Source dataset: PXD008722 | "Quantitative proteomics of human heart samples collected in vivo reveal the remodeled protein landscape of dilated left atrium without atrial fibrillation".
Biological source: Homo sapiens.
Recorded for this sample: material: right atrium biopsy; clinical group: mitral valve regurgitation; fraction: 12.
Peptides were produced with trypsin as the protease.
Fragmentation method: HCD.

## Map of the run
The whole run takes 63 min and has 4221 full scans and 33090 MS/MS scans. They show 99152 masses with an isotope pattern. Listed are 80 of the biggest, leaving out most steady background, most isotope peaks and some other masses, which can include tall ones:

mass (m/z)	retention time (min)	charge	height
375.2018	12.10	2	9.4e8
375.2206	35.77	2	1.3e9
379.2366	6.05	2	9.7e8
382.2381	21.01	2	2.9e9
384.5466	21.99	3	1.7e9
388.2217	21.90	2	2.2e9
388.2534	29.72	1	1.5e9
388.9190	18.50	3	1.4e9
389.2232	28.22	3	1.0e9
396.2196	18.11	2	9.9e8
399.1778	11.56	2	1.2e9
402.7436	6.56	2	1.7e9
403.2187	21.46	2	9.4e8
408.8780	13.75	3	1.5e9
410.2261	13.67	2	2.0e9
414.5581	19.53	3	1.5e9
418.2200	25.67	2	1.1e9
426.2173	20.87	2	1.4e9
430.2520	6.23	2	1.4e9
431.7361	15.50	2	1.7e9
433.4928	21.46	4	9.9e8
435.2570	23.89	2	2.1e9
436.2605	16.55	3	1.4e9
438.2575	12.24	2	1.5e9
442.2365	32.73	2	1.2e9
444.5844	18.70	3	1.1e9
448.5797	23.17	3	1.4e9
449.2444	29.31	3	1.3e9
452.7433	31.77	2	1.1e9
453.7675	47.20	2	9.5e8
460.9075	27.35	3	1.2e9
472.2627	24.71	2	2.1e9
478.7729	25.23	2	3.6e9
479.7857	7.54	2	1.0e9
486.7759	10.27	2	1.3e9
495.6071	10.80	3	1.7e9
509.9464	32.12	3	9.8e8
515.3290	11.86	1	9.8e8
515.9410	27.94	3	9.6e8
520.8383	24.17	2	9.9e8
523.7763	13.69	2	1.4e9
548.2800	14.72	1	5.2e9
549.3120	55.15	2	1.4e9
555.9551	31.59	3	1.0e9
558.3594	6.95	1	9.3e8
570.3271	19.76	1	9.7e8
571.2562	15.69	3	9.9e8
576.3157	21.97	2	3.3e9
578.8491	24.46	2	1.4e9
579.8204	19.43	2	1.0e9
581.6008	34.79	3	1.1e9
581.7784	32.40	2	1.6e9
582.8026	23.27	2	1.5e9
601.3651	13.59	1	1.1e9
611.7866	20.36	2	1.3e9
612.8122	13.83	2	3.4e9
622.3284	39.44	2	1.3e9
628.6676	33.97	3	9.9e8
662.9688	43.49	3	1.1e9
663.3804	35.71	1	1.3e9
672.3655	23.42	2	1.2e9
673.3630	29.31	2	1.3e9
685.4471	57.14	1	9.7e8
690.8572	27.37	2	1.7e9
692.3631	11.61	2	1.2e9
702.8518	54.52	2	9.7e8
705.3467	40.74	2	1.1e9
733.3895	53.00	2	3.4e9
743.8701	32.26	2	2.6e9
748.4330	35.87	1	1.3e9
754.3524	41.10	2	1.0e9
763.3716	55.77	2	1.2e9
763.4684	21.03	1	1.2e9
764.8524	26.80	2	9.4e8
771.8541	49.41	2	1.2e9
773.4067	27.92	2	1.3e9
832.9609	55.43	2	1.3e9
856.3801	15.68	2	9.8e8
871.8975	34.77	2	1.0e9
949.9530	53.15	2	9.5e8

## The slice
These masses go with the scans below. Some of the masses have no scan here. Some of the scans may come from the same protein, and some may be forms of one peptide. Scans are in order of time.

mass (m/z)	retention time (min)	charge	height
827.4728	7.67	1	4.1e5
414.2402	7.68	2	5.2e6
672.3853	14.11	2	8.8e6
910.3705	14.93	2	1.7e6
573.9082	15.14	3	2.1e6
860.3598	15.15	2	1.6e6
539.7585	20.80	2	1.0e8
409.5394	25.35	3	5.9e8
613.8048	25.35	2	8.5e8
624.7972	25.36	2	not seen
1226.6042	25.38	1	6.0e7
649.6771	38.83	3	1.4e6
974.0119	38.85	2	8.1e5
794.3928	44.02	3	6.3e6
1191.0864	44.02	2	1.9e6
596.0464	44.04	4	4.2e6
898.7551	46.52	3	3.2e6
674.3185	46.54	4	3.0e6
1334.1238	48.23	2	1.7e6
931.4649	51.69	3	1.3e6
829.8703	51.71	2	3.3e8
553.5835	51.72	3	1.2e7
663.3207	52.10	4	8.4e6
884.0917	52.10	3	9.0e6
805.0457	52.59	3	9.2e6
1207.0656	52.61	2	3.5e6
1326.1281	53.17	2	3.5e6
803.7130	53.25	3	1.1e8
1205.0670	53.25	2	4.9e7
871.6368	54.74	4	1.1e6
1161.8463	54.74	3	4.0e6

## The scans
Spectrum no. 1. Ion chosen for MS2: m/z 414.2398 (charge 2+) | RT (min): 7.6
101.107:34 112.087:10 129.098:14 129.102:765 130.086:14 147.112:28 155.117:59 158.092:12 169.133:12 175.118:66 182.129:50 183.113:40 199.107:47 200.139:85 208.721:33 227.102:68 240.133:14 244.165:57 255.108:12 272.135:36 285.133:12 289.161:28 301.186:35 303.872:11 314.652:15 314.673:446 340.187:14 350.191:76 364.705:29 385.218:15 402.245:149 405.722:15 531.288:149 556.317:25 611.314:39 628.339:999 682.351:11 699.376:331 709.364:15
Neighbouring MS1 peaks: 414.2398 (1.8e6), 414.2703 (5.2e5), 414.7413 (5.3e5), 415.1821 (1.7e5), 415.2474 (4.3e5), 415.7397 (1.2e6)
Annotation: y1 +R (175.118); y2 +N (289.161); y3 +I (402.245); y4 +E (531.288); y5 +P (628.339); y5²⁺ (314.673); y6 +A (699.376); y6²⁺ (350.191); b2 +KA (200.139); y1-NH3 (158.092); y2-NH3 (272.135); y3-NH3 (385.218); y5-NH3 (611.314); y6-NH3 (682.351); b2-H2O (182.129); b2-NH3 (183.113); a1 (101.107); p-NH3²⁺ (405.722); internal-PE-CO (199.107); internal-PE (227.102); internal-PEI (340.187); imm R-NH3 (112.087)
Suggested sequence: KAPEINR (prob. 99%)
Protein: Leucine carboxyl methyltransferase 1 (LCMT1, Q9UIC8)

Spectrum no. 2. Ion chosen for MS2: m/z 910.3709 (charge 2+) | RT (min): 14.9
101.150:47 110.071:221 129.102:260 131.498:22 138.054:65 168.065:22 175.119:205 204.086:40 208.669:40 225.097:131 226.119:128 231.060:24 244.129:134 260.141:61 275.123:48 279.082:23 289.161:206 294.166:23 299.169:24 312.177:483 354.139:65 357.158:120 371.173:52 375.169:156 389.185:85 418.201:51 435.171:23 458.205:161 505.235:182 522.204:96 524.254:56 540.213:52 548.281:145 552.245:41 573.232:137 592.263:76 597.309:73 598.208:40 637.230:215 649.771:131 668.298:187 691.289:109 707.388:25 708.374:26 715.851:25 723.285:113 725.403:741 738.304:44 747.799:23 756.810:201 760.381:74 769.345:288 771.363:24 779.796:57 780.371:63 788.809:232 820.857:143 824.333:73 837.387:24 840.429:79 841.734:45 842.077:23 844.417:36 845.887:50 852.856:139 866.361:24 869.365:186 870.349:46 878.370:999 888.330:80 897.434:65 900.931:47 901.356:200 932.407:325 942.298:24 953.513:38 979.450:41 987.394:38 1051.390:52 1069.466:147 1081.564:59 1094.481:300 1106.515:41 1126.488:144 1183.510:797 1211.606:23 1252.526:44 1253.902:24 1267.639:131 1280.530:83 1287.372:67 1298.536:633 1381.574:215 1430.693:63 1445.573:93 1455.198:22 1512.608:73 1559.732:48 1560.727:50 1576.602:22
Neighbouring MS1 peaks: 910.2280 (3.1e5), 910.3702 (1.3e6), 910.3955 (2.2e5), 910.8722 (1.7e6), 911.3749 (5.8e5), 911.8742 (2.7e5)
Annotation: no ion series assigned
Suggested sequence: no peptide assigned
Part of the spectrum fits: MKEYGEQIDPSTHRK (2+), giving b2 (260.141); b3 (389.185); b4 (552.245); y6 (725.403); y7 (840.429); y8 (953.513); b8 (979.450); b9 (1094.481); y11 (1267.639); y12 (1430.693)

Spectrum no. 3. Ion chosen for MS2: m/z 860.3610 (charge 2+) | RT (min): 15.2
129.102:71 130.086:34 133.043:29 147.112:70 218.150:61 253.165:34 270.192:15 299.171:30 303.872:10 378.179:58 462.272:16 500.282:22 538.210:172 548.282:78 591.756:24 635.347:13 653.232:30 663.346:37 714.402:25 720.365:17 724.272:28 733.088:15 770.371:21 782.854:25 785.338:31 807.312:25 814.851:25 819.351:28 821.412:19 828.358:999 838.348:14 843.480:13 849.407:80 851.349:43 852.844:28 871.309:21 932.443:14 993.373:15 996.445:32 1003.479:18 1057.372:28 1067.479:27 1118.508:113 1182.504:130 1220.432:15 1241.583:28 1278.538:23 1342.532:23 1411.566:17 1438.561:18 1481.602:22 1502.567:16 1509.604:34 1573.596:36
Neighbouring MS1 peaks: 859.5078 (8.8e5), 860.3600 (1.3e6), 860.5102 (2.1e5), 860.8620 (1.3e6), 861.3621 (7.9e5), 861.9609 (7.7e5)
Annotation: y1 +K (147.112); y2 +A (218.150); y3 +C(cam) (378.179); y4 +C(cam) (538.210); y5 +D (653.232); y6 +A (724.272); y7 +M(ox) (871.309); y9 +GE (1057.372); y10 +Y (1220.432); b2 +LR (270.192); b4 +ET (500.282); b5 +Y (663.346); b6 +G (720.365); b7 +E (849.407); b8 +M(ox) (996.445); b9 +A (1067.479); b10 +D (1182.504); b10²⁺ (591.756); b11 +C(cam) (1342.532); b12 +C(cam) (1502.567); b13 +A (1573.596); y1-H2O (129.102); y1-NH3 (130.086); y7-CH4SO (807.312); y9-CH4SO (993.373); b2-NH3 (253.165); b8-CH4SO (932.443); b9-CH4SO (1003.479); b10-CH4SO (1118.508); b11-CH4SO (1278.538); b12-CH4SO (1438.561); b13-CH4SO (1509.604); a5 (635.347); a7 (821.412); p-CH4SO²⁺ (828.358); p-H2O²⁺ (851.349); imm C(cam) (133.043)
Suggested sequence: LRETYGEM(ox)ADC(cam)C(cam)AK (prob. 99%)
Protein: Albumin (ALB, P02768)

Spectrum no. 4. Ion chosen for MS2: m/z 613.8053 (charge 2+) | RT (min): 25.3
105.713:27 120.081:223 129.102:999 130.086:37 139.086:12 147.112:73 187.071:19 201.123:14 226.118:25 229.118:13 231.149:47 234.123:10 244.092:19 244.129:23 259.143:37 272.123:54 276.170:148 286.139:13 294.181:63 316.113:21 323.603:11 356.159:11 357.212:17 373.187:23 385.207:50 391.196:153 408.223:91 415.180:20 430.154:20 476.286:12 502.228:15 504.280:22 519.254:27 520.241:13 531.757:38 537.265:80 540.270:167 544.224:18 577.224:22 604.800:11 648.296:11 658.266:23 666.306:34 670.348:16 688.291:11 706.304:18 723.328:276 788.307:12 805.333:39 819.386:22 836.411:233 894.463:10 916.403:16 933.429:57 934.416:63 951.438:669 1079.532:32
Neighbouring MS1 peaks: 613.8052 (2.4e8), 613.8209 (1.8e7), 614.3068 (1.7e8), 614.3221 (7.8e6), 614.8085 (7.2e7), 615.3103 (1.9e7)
Annotation: y1 +K (147.112); y2 +F (294.181); y3 +N (408.223); y4 +E (537.265); y5 +E (666.306); y6 +G (723.328); y7 +L (836.411); y8 +D (951.438); y9 +K (1079.532); y9²⁺ (540.270); b2 +FK (276.170); b3 +D (391.196); b4 +L (504.280); b7 +GEE (819.386); b8 +N (933.429); y1-H2O (129.102); y1-NH3 (130.086); y4-H2O (519.254); y4-NH3 (520.241); y5-H2O (648.296); y6-NH3 (706.304); y8-NH3 (934.416); b2-NH3 (259.143); b3-H2O (373.187); b8-NH3 (916.403); a4 (476.286); p-H2O²⁺ (604.800); internal-GE (187.071); internal-DL-CO (201.123); internal-DL (229.118); internal-EN (244.092); internal-KD (244.129); internal-DLG (286.139); internal-GEE (316.113); internal-KDL (357.212); internal-DLGE (415.180); internal-GEEN (430.154); imm F (120.081)
Suggested sequence: FKDLGEENFK (prob. 99%)
Protein: Albumin (ALB, P02768)

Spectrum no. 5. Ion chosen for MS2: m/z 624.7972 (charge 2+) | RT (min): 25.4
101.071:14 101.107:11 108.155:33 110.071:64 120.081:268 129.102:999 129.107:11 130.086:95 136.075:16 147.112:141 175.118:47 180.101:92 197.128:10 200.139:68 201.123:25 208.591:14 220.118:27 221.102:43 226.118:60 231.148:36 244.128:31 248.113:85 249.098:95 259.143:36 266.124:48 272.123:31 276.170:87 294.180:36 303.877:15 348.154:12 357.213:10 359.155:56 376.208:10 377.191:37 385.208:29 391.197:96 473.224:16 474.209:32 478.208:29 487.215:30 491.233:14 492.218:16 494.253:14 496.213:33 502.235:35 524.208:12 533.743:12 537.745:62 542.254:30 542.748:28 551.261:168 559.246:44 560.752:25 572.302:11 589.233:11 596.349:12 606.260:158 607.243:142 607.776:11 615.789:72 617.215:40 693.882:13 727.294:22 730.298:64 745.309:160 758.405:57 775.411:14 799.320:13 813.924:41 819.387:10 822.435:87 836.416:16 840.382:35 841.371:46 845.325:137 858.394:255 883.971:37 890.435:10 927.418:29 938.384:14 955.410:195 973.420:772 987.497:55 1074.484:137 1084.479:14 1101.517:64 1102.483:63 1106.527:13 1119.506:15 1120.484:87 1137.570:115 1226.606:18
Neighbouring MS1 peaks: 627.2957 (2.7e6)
Relative to scan 4, this peptide measures about 21.98 Da heavier. The peaks in common include that scan's b2, b3, y1 and y2. Shifted by that mass: scan 4's b7 to 841.371, b8 to 955.410, y4 to 559.246, y6 to 745.309, y7 to 858.394.
Annotation: y1 +K (147.112); y2 +F (294.180); y4 +E(na)N (559.246); y6 +GE (745.309); y7 +L (858.394); y8 +D (973.420); y8²⁺ (487.215); y9 +K (1101.517); y9²⁺ (551.261); b2 +FK (276.170); b3 +D (391.197); b7 (841.371); b8 +N (955.410); b8²⁺ (478.208); b9 +F (1102.483); y1-H2O (129.102); y1-NH3 (130.086); y6-H2O (727.294); y7-H2O (840.382); y9-H2O²⁺ (542.254); b2-NH3 (259.143); b8-NH3 (938.384); a8 (927.418); a9 (1074.484); p-H2O²⁺ (615.789); internal-KD (244.128); internal-KDL (357.213); imm K (101.107); imm F (120.081)
Suggested sequence: FKDLGEENFK with a sodium ion in place of a proton (+21.982 Da); the site is not settled (prob. 90%)
Protein: Albumin (ALB, P02768)

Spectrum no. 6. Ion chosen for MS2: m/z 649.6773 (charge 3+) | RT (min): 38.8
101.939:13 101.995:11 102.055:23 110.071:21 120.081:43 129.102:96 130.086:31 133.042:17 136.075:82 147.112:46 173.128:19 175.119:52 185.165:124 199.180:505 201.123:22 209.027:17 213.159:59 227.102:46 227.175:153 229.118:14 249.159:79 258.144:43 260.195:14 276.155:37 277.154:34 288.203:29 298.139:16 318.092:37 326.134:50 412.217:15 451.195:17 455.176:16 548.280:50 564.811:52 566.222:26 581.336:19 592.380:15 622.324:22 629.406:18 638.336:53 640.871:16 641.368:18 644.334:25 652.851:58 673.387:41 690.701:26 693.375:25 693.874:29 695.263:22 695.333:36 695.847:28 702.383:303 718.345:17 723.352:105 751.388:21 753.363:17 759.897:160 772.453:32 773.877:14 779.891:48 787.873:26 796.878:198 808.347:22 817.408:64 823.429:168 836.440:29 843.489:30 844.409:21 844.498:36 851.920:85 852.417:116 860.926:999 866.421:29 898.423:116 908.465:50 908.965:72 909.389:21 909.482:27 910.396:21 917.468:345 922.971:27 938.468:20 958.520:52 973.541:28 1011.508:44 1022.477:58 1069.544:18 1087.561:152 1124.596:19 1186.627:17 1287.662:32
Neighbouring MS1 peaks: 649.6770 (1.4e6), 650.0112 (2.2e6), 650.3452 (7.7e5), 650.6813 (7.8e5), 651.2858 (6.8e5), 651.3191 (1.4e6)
Annotation: y1 +K (147.112); y2 +E (276.155); y6 (823.429); y6²⁺ (412.217); y10²⁺ (652.851); y11²⁺ +V (702.383); y12²⁺ +D (759.897); y13²⁺ +D (817.408); y14²⁺ +S (860.926); y15²⁺ +L (917.468); b2 +IL (227.175); b10 (1124.596); b11 +Y (1287.662); b11²⁺ (644.334); b14²⁺ +RID (836.440); y1-H2O (129.102); y1-NH3 (130.086); y2-H2O (258.144); y11-H2O²⁺ (693.375); y11-NH3²⁺ (693.874); y12-NH3²⁺ (751.388); y14-H2O²⁺ (851.920); y14-NH3²⁺ (852.417); y15-H2O²⁺ (908.465); a2 (199.180); internal-LS-CO (173.128); internal-LS (201.123); internal-ID (229.118); internal-SDD (318.092); internal-IRDY (548.280); imm E (102.055); imm Y (136.075); y15-H2O²⁺ iso1 (908.965)
Suggested sequence: ILSDDVPIRDYRIDEK (prob. 99%)
Protein: UV excision repair protein RAD23 homolog A (RAD23A, P54725)

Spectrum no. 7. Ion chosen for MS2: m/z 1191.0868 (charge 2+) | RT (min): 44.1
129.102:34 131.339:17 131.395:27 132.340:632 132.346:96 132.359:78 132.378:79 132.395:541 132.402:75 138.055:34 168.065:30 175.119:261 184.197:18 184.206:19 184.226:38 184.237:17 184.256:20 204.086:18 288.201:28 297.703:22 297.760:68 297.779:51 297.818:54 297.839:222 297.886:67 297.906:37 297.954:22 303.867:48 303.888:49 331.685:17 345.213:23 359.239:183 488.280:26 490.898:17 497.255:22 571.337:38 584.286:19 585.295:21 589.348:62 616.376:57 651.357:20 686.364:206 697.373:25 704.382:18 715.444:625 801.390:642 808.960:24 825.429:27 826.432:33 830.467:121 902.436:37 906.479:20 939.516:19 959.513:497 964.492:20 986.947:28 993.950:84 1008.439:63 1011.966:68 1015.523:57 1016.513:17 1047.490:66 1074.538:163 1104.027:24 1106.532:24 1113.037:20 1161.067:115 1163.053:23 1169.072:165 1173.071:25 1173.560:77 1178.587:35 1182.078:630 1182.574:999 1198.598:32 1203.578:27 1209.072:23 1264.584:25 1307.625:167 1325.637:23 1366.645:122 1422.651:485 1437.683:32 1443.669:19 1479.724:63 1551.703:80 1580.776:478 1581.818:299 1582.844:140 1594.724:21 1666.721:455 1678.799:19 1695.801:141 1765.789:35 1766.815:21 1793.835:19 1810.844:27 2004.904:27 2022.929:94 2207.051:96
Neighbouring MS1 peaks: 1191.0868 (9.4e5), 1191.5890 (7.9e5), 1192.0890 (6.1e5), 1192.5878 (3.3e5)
Annotation: y1 +R (175.119); y2 +I (288.201); y3 +A (359.239); y4 +E (488.280); y5 +K (616.376); y6 +V (715.444); y7 +D (830.467); y8 +E (959.513); y9 +D (1074.538); y10 +E (1203.578); y11 +Y (1366.645); y12 +I (1479.724); y13 +T (1580.776); y14 +D (1695.801); y15 +D (1810.844); b5 (571.337); b6 +D (686.364); b7 +D (801.390); b8 +T (902.436); b9 +I (1015.523); b10 +Y (1178.587); b11 +E (1307.625); b12 +D (1422.651); b13 +E (1551.703); b14 +D (1666.721); b15 +V (1765.789); b17 +KE (2022.929); b17²⁺ (1011.966); b18²⁺ +A (1047.490); b19 +I (2207.051); b19²⁺ (1104.027); b17-H2O (2004.904); p-H2O²⁺ (1182.078); p-NH3²⁺ (1182.574)
Suggested sequence: LGLMRDDTIYEDEDVKEAIR (prob. 99%)
Protein: Cytochrome b-c1 complex subunit 7 (UQCRB, P14927)

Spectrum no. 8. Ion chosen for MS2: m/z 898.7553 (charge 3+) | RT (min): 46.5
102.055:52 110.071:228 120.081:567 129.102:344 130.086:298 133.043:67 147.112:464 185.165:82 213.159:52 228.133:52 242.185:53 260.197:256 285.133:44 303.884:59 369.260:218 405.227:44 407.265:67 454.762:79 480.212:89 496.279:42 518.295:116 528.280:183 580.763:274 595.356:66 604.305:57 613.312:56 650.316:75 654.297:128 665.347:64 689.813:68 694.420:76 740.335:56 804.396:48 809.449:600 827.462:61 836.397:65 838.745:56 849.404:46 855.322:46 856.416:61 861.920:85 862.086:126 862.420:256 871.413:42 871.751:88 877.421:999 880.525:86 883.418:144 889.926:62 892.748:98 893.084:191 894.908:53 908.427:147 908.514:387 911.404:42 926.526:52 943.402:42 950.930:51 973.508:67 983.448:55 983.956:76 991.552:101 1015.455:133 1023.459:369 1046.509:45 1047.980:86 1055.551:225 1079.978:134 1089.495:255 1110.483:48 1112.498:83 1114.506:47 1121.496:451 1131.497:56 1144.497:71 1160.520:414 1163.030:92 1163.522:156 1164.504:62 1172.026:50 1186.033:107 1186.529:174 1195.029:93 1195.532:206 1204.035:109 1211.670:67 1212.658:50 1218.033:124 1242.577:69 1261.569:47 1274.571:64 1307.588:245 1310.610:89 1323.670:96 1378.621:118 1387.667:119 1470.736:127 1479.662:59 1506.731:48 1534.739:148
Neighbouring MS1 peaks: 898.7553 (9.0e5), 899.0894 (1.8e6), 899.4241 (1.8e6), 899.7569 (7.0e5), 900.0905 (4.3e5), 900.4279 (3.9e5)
Annotation: y1 +K (147.112); y2 +L (260.197); y3 +F (407.265); y5 +ET(fo) (665.347); y7 +NE (908.427); y8 +D (1023.459); y9 +H (1160.520); y9²⁺ (580.763); y10 +F (1307.588); y10²⁺ (654.297); y11 +A (1378.621); y11²⁺ (689.813); y12 +T (1479.662); y12²⁺ (740.335); y15²⁺ +VM(ox)C(cam) (943.402); b2 +LV (213.159); b3 +R (369.260); b5 +PE (595.356); b6 +V (694.420); b7 +D (809.449); b7²⁺ (405.227); b8 +V (908.514); b8²⁺ (454.762); b9 +M(ox) (1055.551); b9²⁺ (528.280); b12 +C(cam)TA (1387.667); b13 +F (1534.739); b14²⁺ +H (836.397); b16²⁺ +DN (950.930); b17²⁺ +E (1015.455); b18²⁺ +E (1079.978); b19²⁺ +T(fo) (1144.497); b20²⁺ +F (1218.033); b21²⁺ +L (1274.571); y1-H2O (129.102); y1-NH3 (130.086); y2-H2O (242.185); y4-H2O (518.295); y15-CH4SO²⁺ (911.404); b9-CH4SO (991.552); b12-CH4SO (1323.670); b13-CH4SO (1470.736); a2 (185.165); a8 (880.525); a13 (1506.731); p-CH4SO³⁺ (877.421); p-H2O³⁺ (892.748); p-NH3³⁺ (893.084); internal-FH (285.133); imm E (102.055); imm H (110.071); imm F (120.081); imm C(cam) (133.043)
Suggested sequence: LVRPEVDVM(ox)C(cam)TAFHDNEET(fo)FLK (prob. 90%)
Protein: Albumin (ALB, P02768)

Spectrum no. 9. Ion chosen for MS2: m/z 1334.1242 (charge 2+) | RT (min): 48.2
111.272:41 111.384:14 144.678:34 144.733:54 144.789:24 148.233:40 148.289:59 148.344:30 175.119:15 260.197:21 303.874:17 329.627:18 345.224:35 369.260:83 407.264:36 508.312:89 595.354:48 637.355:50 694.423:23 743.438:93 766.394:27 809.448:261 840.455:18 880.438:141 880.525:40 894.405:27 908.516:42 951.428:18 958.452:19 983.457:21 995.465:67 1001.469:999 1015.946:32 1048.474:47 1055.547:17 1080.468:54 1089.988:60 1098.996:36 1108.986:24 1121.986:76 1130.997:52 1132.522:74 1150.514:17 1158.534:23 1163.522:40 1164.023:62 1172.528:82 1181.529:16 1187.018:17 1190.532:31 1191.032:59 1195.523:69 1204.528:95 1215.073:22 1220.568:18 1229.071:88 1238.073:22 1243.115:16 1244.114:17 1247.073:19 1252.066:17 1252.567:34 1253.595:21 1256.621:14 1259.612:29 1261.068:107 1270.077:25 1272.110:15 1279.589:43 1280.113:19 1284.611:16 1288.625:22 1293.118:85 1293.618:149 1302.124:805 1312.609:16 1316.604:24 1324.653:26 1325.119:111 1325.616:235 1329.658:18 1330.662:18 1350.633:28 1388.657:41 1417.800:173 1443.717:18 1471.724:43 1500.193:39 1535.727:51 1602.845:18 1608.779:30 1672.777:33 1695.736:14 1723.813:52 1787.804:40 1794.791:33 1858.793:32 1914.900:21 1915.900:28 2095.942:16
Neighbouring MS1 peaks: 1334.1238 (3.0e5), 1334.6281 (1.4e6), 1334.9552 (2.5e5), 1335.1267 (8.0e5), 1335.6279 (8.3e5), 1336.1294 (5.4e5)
Annotation: no ion series assigned
Suggested sequence: none found

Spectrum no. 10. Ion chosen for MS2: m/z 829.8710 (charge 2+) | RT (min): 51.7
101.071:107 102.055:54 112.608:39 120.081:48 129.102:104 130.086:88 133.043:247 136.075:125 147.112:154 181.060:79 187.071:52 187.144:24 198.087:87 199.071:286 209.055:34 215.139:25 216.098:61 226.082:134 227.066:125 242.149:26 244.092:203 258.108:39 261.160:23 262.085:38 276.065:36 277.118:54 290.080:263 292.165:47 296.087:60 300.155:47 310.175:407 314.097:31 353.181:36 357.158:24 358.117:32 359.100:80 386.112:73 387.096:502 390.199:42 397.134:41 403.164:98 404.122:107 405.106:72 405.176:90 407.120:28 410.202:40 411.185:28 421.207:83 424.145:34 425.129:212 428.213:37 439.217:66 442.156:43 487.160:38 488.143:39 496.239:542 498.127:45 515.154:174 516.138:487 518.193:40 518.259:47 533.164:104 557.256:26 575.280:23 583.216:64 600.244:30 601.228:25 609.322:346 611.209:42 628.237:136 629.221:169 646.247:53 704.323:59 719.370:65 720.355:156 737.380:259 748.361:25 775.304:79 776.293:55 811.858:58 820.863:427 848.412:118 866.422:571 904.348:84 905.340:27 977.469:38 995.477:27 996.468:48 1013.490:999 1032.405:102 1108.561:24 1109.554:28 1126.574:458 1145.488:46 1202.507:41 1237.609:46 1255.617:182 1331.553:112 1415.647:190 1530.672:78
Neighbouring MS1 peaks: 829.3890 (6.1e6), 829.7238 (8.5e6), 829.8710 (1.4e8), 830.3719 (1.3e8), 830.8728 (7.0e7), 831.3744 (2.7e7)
Annotation: y1 +K (147.112); y2 +Y (310.175); y3 +E (439.217); y4 +G (496.239); y5 +L (609.322); y6 +Q (737.380); y7 +E (866.422); y8 +F (1013.490); y9 +L (1126.574); y10 +E (1255.617); y11 +C(cam) (1415.647); y12 +N(deam) (1530.672); b2 +QN(deam) (244.092); b3 +C(cam) (404.122); b4 +E (533.164); b5 +L (646.247); y1-H2O (129.102); y1-NH3 (130.086); y2-H2O (292.165); y3-H2O (421.207); y6-H2O (719.370); y6-NH3 (720.355); y7-H2O (848.412); y8-H2O (995.477); y8-NH3 (996.468); y9-H2O (1108.561); y9-NH3 (1109.554); y10-H2O (1237.609); b2-H2O (226.082); b2-NH3 (227.066); b3-H2O (386.112); b3-NH3 (387.096); b4-H2O (515.154); b4-NH3 (516.138); b5-H2O (628.237); b5-NH3 (629.221); b6-H2O (775.304); b6-NH3 (776.293); b7-H2O (904.348); b8-H2O (1032.405); b9-H2O (1145.488); b10-H2O (1202.507); b11-H2O (1331.553); a1 (101.071); a2 (216.098); p-H2O²⁺ (820.863); internal-GE (187.071); internal-QL (242.149); internal-EQ (258.108); internal-LF (261.160); internal-C(cam)E-CO (262.085); internal-N(deam)C(cam) (276.065); internal-FE (277.118); internal-C(cam)E (290.080); internal-LGE (300.155); internal-ELF (390.199); internal-C(cam)EL (403.164); internal-N(deam)C(cam)E (405.106); internal-FEQ (405.176); internal-EQLG (428.213); internal-N(deam)C(cam)EL (518.193); internal-LFEQ (518.259); imm E (102.055); imm F (120.081); imm C(cam) (133.043); imm Y (136.075)
Suggested sequence: QN(deam)C(cam)ELFEQLGEYK (prob. 99%)
Protein: Albumin (ALB, P02768)

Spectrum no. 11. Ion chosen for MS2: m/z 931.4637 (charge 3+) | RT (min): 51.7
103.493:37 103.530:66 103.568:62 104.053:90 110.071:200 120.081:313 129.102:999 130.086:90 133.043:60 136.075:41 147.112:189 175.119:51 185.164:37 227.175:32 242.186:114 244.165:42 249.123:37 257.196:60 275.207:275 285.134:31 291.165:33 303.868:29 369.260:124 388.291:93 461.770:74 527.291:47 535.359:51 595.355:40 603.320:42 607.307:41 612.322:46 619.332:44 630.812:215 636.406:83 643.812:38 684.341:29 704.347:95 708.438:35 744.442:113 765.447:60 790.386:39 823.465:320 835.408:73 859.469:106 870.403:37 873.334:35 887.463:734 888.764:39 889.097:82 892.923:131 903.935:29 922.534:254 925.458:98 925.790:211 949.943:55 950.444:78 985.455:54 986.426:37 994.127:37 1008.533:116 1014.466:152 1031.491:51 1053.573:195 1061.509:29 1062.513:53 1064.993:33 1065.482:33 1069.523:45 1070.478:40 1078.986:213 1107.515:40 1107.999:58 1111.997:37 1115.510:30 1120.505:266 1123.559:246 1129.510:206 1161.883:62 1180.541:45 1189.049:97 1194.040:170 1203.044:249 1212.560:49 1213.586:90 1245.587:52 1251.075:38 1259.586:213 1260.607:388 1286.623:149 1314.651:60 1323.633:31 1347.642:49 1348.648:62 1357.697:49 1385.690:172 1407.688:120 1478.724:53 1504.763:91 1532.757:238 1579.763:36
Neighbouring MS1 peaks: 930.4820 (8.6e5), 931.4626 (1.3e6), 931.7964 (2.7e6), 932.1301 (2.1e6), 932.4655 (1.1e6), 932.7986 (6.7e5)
Annotation: no ion series assigned
Suggested sequence: no peptide assigned

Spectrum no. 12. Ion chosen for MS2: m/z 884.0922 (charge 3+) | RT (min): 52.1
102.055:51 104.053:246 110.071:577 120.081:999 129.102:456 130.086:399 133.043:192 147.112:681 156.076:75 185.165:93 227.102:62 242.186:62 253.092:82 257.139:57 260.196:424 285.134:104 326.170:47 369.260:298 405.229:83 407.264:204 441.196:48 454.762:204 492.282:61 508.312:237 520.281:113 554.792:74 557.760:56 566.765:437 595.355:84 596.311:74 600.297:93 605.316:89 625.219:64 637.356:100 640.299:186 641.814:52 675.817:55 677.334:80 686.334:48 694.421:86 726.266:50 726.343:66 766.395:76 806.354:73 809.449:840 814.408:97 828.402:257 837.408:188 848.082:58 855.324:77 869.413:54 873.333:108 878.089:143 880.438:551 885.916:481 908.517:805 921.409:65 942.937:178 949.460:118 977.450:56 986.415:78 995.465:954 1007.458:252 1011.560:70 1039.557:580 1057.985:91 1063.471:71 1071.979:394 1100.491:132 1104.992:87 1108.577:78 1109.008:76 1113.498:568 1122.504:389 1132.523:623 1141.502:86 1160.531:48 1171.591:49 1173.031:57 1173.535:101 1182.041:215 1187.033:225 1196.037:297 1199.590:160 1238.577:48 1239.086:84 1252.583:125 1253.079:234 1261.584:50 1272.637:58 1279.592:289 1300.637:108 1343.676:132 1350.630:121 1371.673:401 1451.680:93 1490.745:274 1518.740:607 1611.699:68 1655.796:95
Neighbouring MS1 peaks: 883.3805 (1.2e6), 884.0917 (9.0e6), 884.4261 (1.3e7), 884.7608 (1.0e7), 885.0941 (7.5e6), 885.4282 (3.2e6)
Compared with scan 8, the neutral mass is about 43.99 Da lighter. Recurring here: scan 8's b6, b7, b7²⁺, b8, b8²⁺, y1, y2 and y3. Shifted by that mass, divided by the ion's charge: that scan's b19²⁺ to 1122.504, b20²⁺ to 1196.037, b21²⁺ to 1252.583, y15²⁺ to 921.409.
Annotation: y1 +K (147.112); y2 +L (260.196); y3 +F (407.264); y4 +T (508.312); y5 +E (637.356); y6 +E (766.395); y7 +N (880.438); y8 +D (995.465); y9 +H (1132.523); y9²⁺ (566.765); y10 +F (1279.592); y10²⁺ (640.299); y11 +A (1350.630); y11²⁺ (675.817); y12 +T (1451.680); y12²⁺ (726.343); y13 +C(cam) (1611.699); y13²⁺ (806.354); y15²⁺ +VM (921.409); y19²⁺ (1141.502); b3 +LVR (369.260); b5 +PE (595.355); b6 +V (694.421); b7 +D (809.449); b7²⁺ (405.229); b8 +V (908.517); b8²⁺ (454.762); b9 +M (1039.557); b9²⁺ (520.281); b10 +C(cam) (1199.590); b10²⁺ (600.297); b11 +T (1300.637); b12 +A (1371.673); b12²⁺ (686.334); b13 +F (1518.740); b14 +H (1655.796); b14²⁺ (828.402); b15²⁺ +D (885.916); b16²⁺ +N (942.937); b17²⁺ +E (1007.458); b18²⁺ +E (1071.979); b19²⁺ +T (1122.504); b20²⁺ +F (1196.037); b21²⁺ +L (1252.583); y1-H2O (129.102); y1-NH3 (130.086); y2-H2O (242.186); y8-H2O (977.450); y9-H2O²⁺ (557.760); y10-H2O (1261.584); b11-H2O²⁺ (641.814); b12-H2O²⁺ (677.334); b18-NH3²⁺ (1063.471); b19-H2O²⁺ (1113.498); b20-H2O²⁺ (1187.033); a2 (185.165); a9 (1011.560); a10 (1171.591); a11 (1272.637); a12 (1343.676); a13 (1490.745); p-H2O³⁺ (878.089); internal-PE (227.102); internal-HD (253.092); internal-FH-CO (257.139); internal-FH (285.134); internal-PEV (326.170); internal-PEVD (441.196); imm E (102.055); imm M (104.053); imm H (110.071); imm F (120.081); imm C(cam) (133.043); b21²⁺ iso1 (1253.079)
Suggested sequence: LVRPEVDVMC(cam)TAFHDNEETFLK (prob. 99%)
Protein: Albumin (ALB, P02768)

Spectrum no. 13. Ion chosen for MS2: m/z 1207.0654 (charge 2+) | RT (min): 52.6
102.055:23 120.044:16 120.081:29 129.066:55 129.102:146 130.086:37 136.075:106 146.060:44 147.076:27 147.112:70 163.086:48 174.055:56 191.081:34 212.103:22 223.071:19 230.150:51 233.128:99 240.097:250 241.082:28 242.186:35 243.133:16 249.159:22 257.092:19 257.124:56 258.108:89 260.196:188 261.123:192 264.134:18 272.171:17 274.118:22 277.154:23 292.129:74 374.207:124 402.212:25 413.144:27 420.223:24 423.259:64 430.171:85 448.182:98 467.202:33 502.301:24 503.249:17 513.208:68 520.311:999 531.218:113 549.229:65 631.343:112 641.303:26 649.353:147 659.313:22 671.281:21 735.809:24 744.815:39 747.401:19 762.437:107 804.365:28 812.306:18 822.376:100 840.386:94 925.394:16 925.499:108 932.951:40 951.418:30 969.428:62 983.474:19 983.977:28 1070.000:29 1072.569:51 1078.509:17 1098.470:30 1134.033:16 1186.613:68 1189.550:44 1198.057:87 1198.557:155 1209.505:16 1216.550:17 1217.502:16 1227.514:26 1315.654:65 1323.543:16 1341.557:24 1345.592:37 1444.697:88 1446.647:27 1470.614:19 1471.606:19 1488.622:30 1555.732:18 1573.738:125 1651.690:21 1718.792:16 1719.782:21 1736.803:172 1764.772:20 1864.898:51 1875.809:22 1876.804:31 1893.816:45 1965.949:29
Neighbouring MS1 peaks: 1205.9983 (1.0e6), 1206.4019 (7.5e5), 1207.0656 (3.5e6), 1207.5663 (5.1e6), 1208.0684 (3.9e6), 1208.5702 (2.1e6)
Annotation: y1 +K (147.112); y2 +L (260.196); y3 +Y (423.259); y4 +P (520.311); y5 +E (649.353); y6 +L (762.437); y7 +Y (925.499); y8 +F (1072.569); y9 +N (1186.613); y10 +E (1315.654); y11 +E (1444.697); y12 +E (1573.738); y13 +Y (1736.803); y14 +K (1864.898); y14²⁺ (932.951); y15 +T (1965.949); y15²⁺ (983.474); y16²⁺ +W(kyn) (1078.509); b2 +EQ (258.108); b3 +W(kyn) (448.182); b4 +T (549.229); b6 +KY (840.386); b7 +E (969.428); b8 +E (1098.470); b9 +E (1227.514); b10 +N (1341.557); b10²⁺ (671.281); b11 +F (1488.622); b11²⁺ (744.815); b12 +Y (1651.690); b13 +L (1764.772); b14 +E (1893.816); y1-H2O (129.102); y1-NH3 (130.086); y2-H2O (242.186); y4-H2O (502.301); y5-H2O (631.343); y12-H2O (1555.732); y13-H2O (1718.792); y13-NH3 (1719.782); y16-NH3²⁺ (1070.000); b2-H2O (240.097); b2-NH3 (241.082); b3-H2O (430.171); b4-H2O (531.218); b5-H2O (659.313); b6-H2O (822.376); b7-H2O (951.418); b9-H2O (1209.505); b10-H2O (1323.543); b11-H2O (1470.614); b11-NH3 (1471.606); b11-H2O²⁺ (735.809); b14-H2O (1875.809); a1 (102.055); p-H2O²⁺ (1198.057); p-NH3²⁺ (1198.557); internal-TK (230.150); internal-PY-CO (233.128); internal-LE (243.133); internal-YL-CO (249.159); internal-PY (261.123); internal-W(kyn)T-CO (264.134); internal-W(kyn)T-H2O (274.118); internal-YL (277.154); internal-W(kyn)T (292.129); internal-PYL (374.207); internal-W(kyn)TK-H2O (402.212); internal-W(kyn)TK (420.223); internal-YLEP (503.249); imm F (120.081); imm Y (136.075); y15²⁺ iso1 (983.977); b14-H2O iso1 (1876.804)
Suggested sequence: EQW(kyn)TKYEEENFYLEPYLK (prob. 90%)
Protein: Cytochrome b-c1 complex subunit 7 (UQCRB, P14927)

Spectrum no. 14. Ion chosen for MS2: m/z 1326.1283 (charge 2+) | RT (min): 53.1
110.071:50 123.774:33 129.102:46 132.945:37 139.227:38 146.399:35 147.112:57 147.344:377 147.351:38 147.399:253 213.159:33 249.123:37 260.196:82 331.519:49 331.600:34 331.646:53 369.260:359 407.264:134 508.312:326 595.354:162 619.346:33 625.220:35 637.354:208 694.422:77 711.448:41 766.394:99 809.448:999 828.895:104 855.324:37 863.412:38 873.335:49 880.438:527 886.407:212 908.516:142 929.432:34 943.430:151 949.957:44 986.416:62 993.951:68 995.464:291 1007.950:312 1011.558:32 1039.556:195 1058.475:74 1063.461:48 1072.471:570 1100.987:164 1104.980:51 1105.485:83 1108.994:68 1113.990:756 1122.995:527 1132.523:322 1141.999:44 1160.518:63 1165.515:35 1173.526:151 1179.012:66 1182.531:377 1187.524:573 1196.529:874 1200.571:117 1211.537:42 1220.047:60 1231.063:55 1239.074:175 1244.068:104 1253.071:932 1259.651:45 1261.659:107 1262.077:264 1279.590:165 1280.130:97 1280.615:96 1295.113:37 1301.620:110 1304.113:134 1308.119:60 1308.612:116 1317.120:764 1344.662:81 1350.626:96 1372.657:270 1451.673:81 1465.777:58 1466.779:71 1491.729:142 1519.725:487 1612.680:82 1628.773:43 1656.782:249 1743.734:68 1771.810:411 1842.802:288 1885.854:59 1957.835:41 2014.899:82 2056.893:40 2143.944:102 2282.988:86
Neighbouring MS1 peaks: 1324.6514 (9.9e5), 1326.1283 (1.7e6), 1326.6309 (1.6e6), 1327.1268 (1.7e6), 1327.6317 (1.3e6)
Annotation: no ion series assigned
Suggested sequence: unknown

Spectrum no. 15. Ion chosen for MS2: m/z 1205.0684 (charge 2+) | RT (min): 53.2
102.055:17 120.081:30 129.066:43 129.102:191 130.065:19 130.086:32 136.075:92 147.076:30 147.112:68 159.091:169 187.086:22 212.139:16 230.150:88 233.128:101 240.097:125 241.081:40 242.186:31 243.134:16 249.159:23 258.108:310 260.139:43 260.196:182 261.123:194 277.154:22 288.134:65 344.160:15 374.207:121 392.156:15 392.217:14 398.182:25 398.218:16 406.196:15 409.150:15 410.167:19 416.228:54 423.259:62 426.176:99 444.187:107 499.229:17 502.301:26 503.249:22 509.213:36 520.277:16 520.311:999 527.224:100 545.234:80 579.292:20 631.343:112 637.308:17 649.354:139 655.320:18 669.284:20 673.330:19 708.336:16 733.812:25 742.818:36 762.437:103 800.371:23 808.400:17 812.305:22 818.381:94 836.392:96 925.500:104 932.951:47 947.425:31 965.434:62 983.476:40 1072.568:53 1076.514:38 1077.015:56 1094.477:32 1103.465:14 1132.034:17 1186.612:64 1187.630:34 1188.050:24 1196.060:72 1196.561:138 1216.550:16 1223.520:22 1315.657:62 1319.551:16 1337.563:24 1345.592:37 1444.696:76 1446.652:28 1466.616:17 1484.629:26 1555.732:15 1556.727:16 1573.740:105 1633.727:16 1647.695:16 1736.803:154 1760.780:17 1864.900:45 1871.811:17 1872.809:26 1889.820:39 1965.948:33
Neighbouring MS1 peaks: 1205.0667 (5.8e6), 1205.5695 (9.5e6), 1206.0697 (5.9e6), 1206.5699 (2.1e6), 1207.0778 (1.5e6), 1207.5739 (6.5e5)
Compared with scan 13, this peptide measures about 3.99 Da lighter. The peaks in common include that scan's y10, y11, y12, y13, y14, y14²⁺, y15 and y15²⁺. Shifted by that mass: that scan's b3 to 444.187, b4 to 545.234, b6 to 836.392, b7 to 965.434, b8 to 1094.477.
Annotation: y1 +K (147.112); y2 +L (260.196); y3 +Y (423.259); y4 +P (520.311); y5 +E (649.354); y6 +L (762.437); y7 +Y (925.500); y8 +F (1072.568); y9 +N (1186.612); y10 +E (1315.657); y11 +E (1444.696); y12 +E (1573.740); y13 +Y (1736.803); y14 +K (1864.900); y14²⁺ (932.951); y15 +T (1965.948); y15²⁺ (983.476); y16²⁺ +W (1076.514); b2 +EQ (258.108); b3 +W (444.187); b4 +T (545.234); b5 +K (673.330); b6 +Y (836.392); b7 +E (965.434); b8 +E (1094.477); b9 +E (1223.520); b10 +N (1337.563); b10²⁺ (669.284); b11 +F (1484.629); b11²⁺ (742.818); b12 +Y (1647.695); b13 +L (1760.780); b14 +E (1889.820); y1-H2O (129.102); y1-NH3 (130.086); y2-H2O (242.186); y4-H2O (502.301); y5-H2O (631.343); y12-H2O (1555.732); b2-H2O (240.097); b2-NH3 (241.081); b3-H2O (426.176); b4-H2O (527.224); b5-H2O (655.320); b6-H2O (818.381); b7-H2O (947.425); b10-H2O (1319.551); b11-H2O (1466.616); b11-H2O²⁺ (733.812); b14-H2O (1871.811); a1 (102.055); a6 (808.400); p-H2O²⁺ (1196.060); p-NH3²⁺ (1196.561); internal-TK-H2O (212.139); internal-TK (230.150); internal-PY-CO (233.128); internal-LE (243.134); internal-YL-CO (249.159); internal-WT-CO (260.139); internal-PY (261.123); internal-YL (277.154); internal-WT (288.134); internal-PYL (374.207); internal-WTK-H2O (398.218); internal-YLE (406.196); internal-WTK (416.228); internal-YLEP (503.249); internal-WTKY (579.292); imm F (120.081); imm Y (136.075); imm W (159.091); y16²⁺ iso1 (1077.015); y12-H2O iso1 (1556.727); b14-H2O iso1 (1872.809)
Suggested sequence: EQWTKYEEENFYLEPYLK (prob. 99%)
Protein: Cytochrome b-c1 complex subunit 7 (UQCRB, P14927)

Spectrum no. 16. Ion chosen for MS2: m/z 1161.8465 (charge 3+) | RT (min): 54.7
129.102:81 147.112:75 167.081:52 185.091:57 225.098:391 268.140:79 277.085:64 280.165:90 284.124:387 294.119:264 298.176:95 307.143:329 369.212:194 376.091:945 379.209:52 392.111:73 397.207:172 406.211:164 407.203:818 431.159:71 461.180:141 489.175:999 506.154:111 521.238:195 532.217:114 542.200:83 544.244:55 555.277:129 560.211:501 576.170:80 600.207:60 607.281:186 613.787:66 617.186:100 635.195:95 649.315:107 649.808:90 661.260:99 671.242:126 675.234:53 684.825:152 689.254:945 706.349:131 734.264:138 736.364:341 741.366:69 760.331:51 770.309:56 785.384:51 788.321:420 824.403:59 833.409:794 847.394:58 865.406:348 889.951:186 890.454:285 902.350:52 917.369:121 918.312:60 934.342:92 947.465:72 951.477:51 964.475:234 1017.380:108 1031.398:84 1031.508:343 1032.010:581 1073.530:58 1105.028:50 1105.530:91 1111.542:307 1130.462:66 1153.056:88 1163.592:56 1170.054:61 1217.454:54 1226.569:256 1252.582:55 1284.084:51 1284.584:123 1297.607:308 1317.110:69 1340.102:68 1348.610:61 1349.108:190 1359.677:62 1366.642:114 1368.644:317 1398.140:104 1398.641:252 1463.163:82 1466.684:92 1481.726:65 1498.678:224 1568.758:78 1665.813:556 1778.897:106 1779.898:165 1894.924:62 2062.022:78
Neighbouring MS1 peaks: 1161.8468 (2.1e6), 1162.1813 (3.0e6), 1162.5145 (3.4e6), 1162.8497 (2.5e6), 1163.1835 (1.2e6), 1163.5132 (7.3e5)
Annotation: y1 +K (147.112); y2 +C(cam) (307.143); y3 +V (406.211); y4 +D (521.238); y6 +SK (736.364); y7 +E (865.406); y8 +V (964.475); y9 +F (1111.542); y10 +D (1226.569); y10²⁺ (613.787); y11 +A (1297.607); y12 +A (1368.644); y12²⁺ (684.825); y13 +L (1481.726); y13²⁺ (741.366); y14 +S (1568.758); y15 +P (1665.813); y15²⁺ (833.409); y16 +L (1778.897); y16²⁺ (889.951); y17²⁺ +D (947.465); y19 +PA (2062.022); y19²⁺ (1031.508); y20²⁺ +M(ox) (1105.028); y23²⁺ +NDE (1284.084); y24²⁺ +E (1348.610); y25²⁺ +V (1398.140); b2 +SH (225.098); b3 +C(triox) (376.091); b4 +I (489.175); b5 +A (560.211); b6 +E (689.254); b7 +V (788.321); b8 +E (917.369); y1-H2O (129.102); y7-H2O (847.394); y15-H2O²⁺ (824.403); y24-NH3²⁺ (1340.102); b5-H2O (542.200); b6-H2O (671.242); b7-H2O (770.309); a4 (461.180); a5 (532.217); a6 (661.260); a7 (760.331); internal-PS-H2O (167.081); internal-PS (185.091); internal-EM(ox) (277.085); internal-LPS-H2O (280.165); internal-PAD (284.124); internal-LPS (298.176); internal-PSLA (369.212); internal-DEM(ox) (392.111); internal-PADL (397.207); internal-M(ox)PAD (431.159); internal-NDEM(ox) (506.154); internal-PSLAAD (555.277); y16²⁺ iso1 (890.454); y19²⁺ iso1 (1032.010); y20²⁺ iso1 (1105.530); y23²⁺ iso1 (1284.584); y24²⁺ iso1 (1349.108); y25²⁺ iso1 (1398.641); y16 iso1 (1779.898)
Suggested sequence: SHC(triox)IAEVENDEM(ox)PADLPSLAADFVESKDVC(cam)K (prob. 90%)
Protein: Albumin (ALB, P02768)

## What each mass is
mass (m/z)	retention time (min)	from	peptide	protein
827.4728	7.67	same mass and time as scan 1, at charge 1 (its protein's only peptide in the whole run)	KAPEINR	LCMT1 (rests on one peptide)
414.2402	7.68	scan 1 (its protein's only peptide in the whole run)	KAPEINR	LCMT1 (rests on one peptide)
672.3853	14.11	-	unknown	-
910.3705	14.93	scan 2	unknown	-
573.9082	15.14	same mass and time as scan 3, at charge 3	LRETYGEM(ox)ADC(cam)C(cam)AK	ALB
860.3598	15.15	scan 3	LRETYGEM(ox)ADC(cam)C(cam)AK	ALB
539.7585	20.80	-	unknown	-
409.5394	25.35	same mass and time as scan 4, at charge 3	FKDLGEENFK	ALB
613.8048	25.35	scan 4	FKDLGEENFK	ALB
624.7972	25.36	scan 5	FKDLGEENFK and a sodium ion in place of a proton (+21.982 Da), position not fixed by the fragments	ALB
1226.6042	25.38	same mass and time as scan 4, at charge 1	FKDLGEENFK	ALB
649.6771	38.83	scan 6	ILSDDVPIRDYRIDEK	RAD23A
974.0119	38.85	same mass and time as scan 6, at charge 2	ILSDDVPIRDYRIDEK	RAD23A
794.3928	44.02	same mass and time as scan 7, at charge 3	LGLMRDDTIYEDEDVKEAIR	UQCRB
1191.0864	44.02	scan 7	LGLMRDDTIYEDEDVKEAIR	UQCRB
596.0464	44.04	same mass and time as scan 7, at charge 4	LGLMRDDTIYEDEDVKEAIR	UQCRB
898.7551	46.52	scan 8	LVRPEVDVM(ox)C(cam)TAFHDNEET(fo)FLK	ALB
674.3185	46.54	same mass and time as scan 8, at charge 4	LVRPEVDVM(ox)C(cam)TAFHDNEET(fo)FLK	ALB
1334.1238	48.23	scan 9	unknown	-
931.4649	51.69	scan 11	unknown	-
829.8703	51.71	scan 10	QN(deam)C(cam)ELFEQLGEYK	ALB
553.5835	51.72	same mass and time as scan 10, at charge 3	QN(deam)C(cam)ELFEQLGEYK	ALB
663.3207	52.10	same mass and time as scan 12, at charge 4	LVRPEVDVMC(cam)TAFHDNEETFLK	ALB
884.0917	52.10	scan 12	LVRPEVDVMC(cam)TAFHDNEETFLK	ALB
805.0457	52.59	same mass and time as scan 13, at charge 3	EQW(kyn)TKYEEENFYLEPYLK	UQCRB
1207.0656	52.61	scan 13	EQW(kyn)TKYEEENFYLEPYLK	UQCRB
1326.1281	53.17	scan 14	unknown	-
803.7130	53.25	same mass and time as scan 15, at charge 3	EQWTKYEEENFYLEPYLK	UQCRB
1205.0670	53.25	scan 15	EQWTKYEEENFYLEPYLK	UQCRB
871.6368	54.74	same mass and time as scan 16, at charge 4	SHC(triox)IAEVENDEM(ox)PADLPSLAADFVESKDVC(cam)K	ALB
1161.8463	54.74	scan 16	SHC(triox)IAEVENDEM(ox)PADLPSLAADFVESKDVC(cam)K	ALB

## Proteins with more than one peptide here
- Scans 3, 4, 5, 8, 10, 12 and 16: 5 peptides of Albumin (ALB, P02768). These scans cover residues 35-44, 104-117, 139-160, 311-341 and 414-426 of its 609 residues.
- Scans 7, 13 and 15: 2 peptides of Cytochrome b-c1 complex subunit 7 (UQCRB, P14927). These scans cover residues 30-49 and 79-96 of its 111 residues.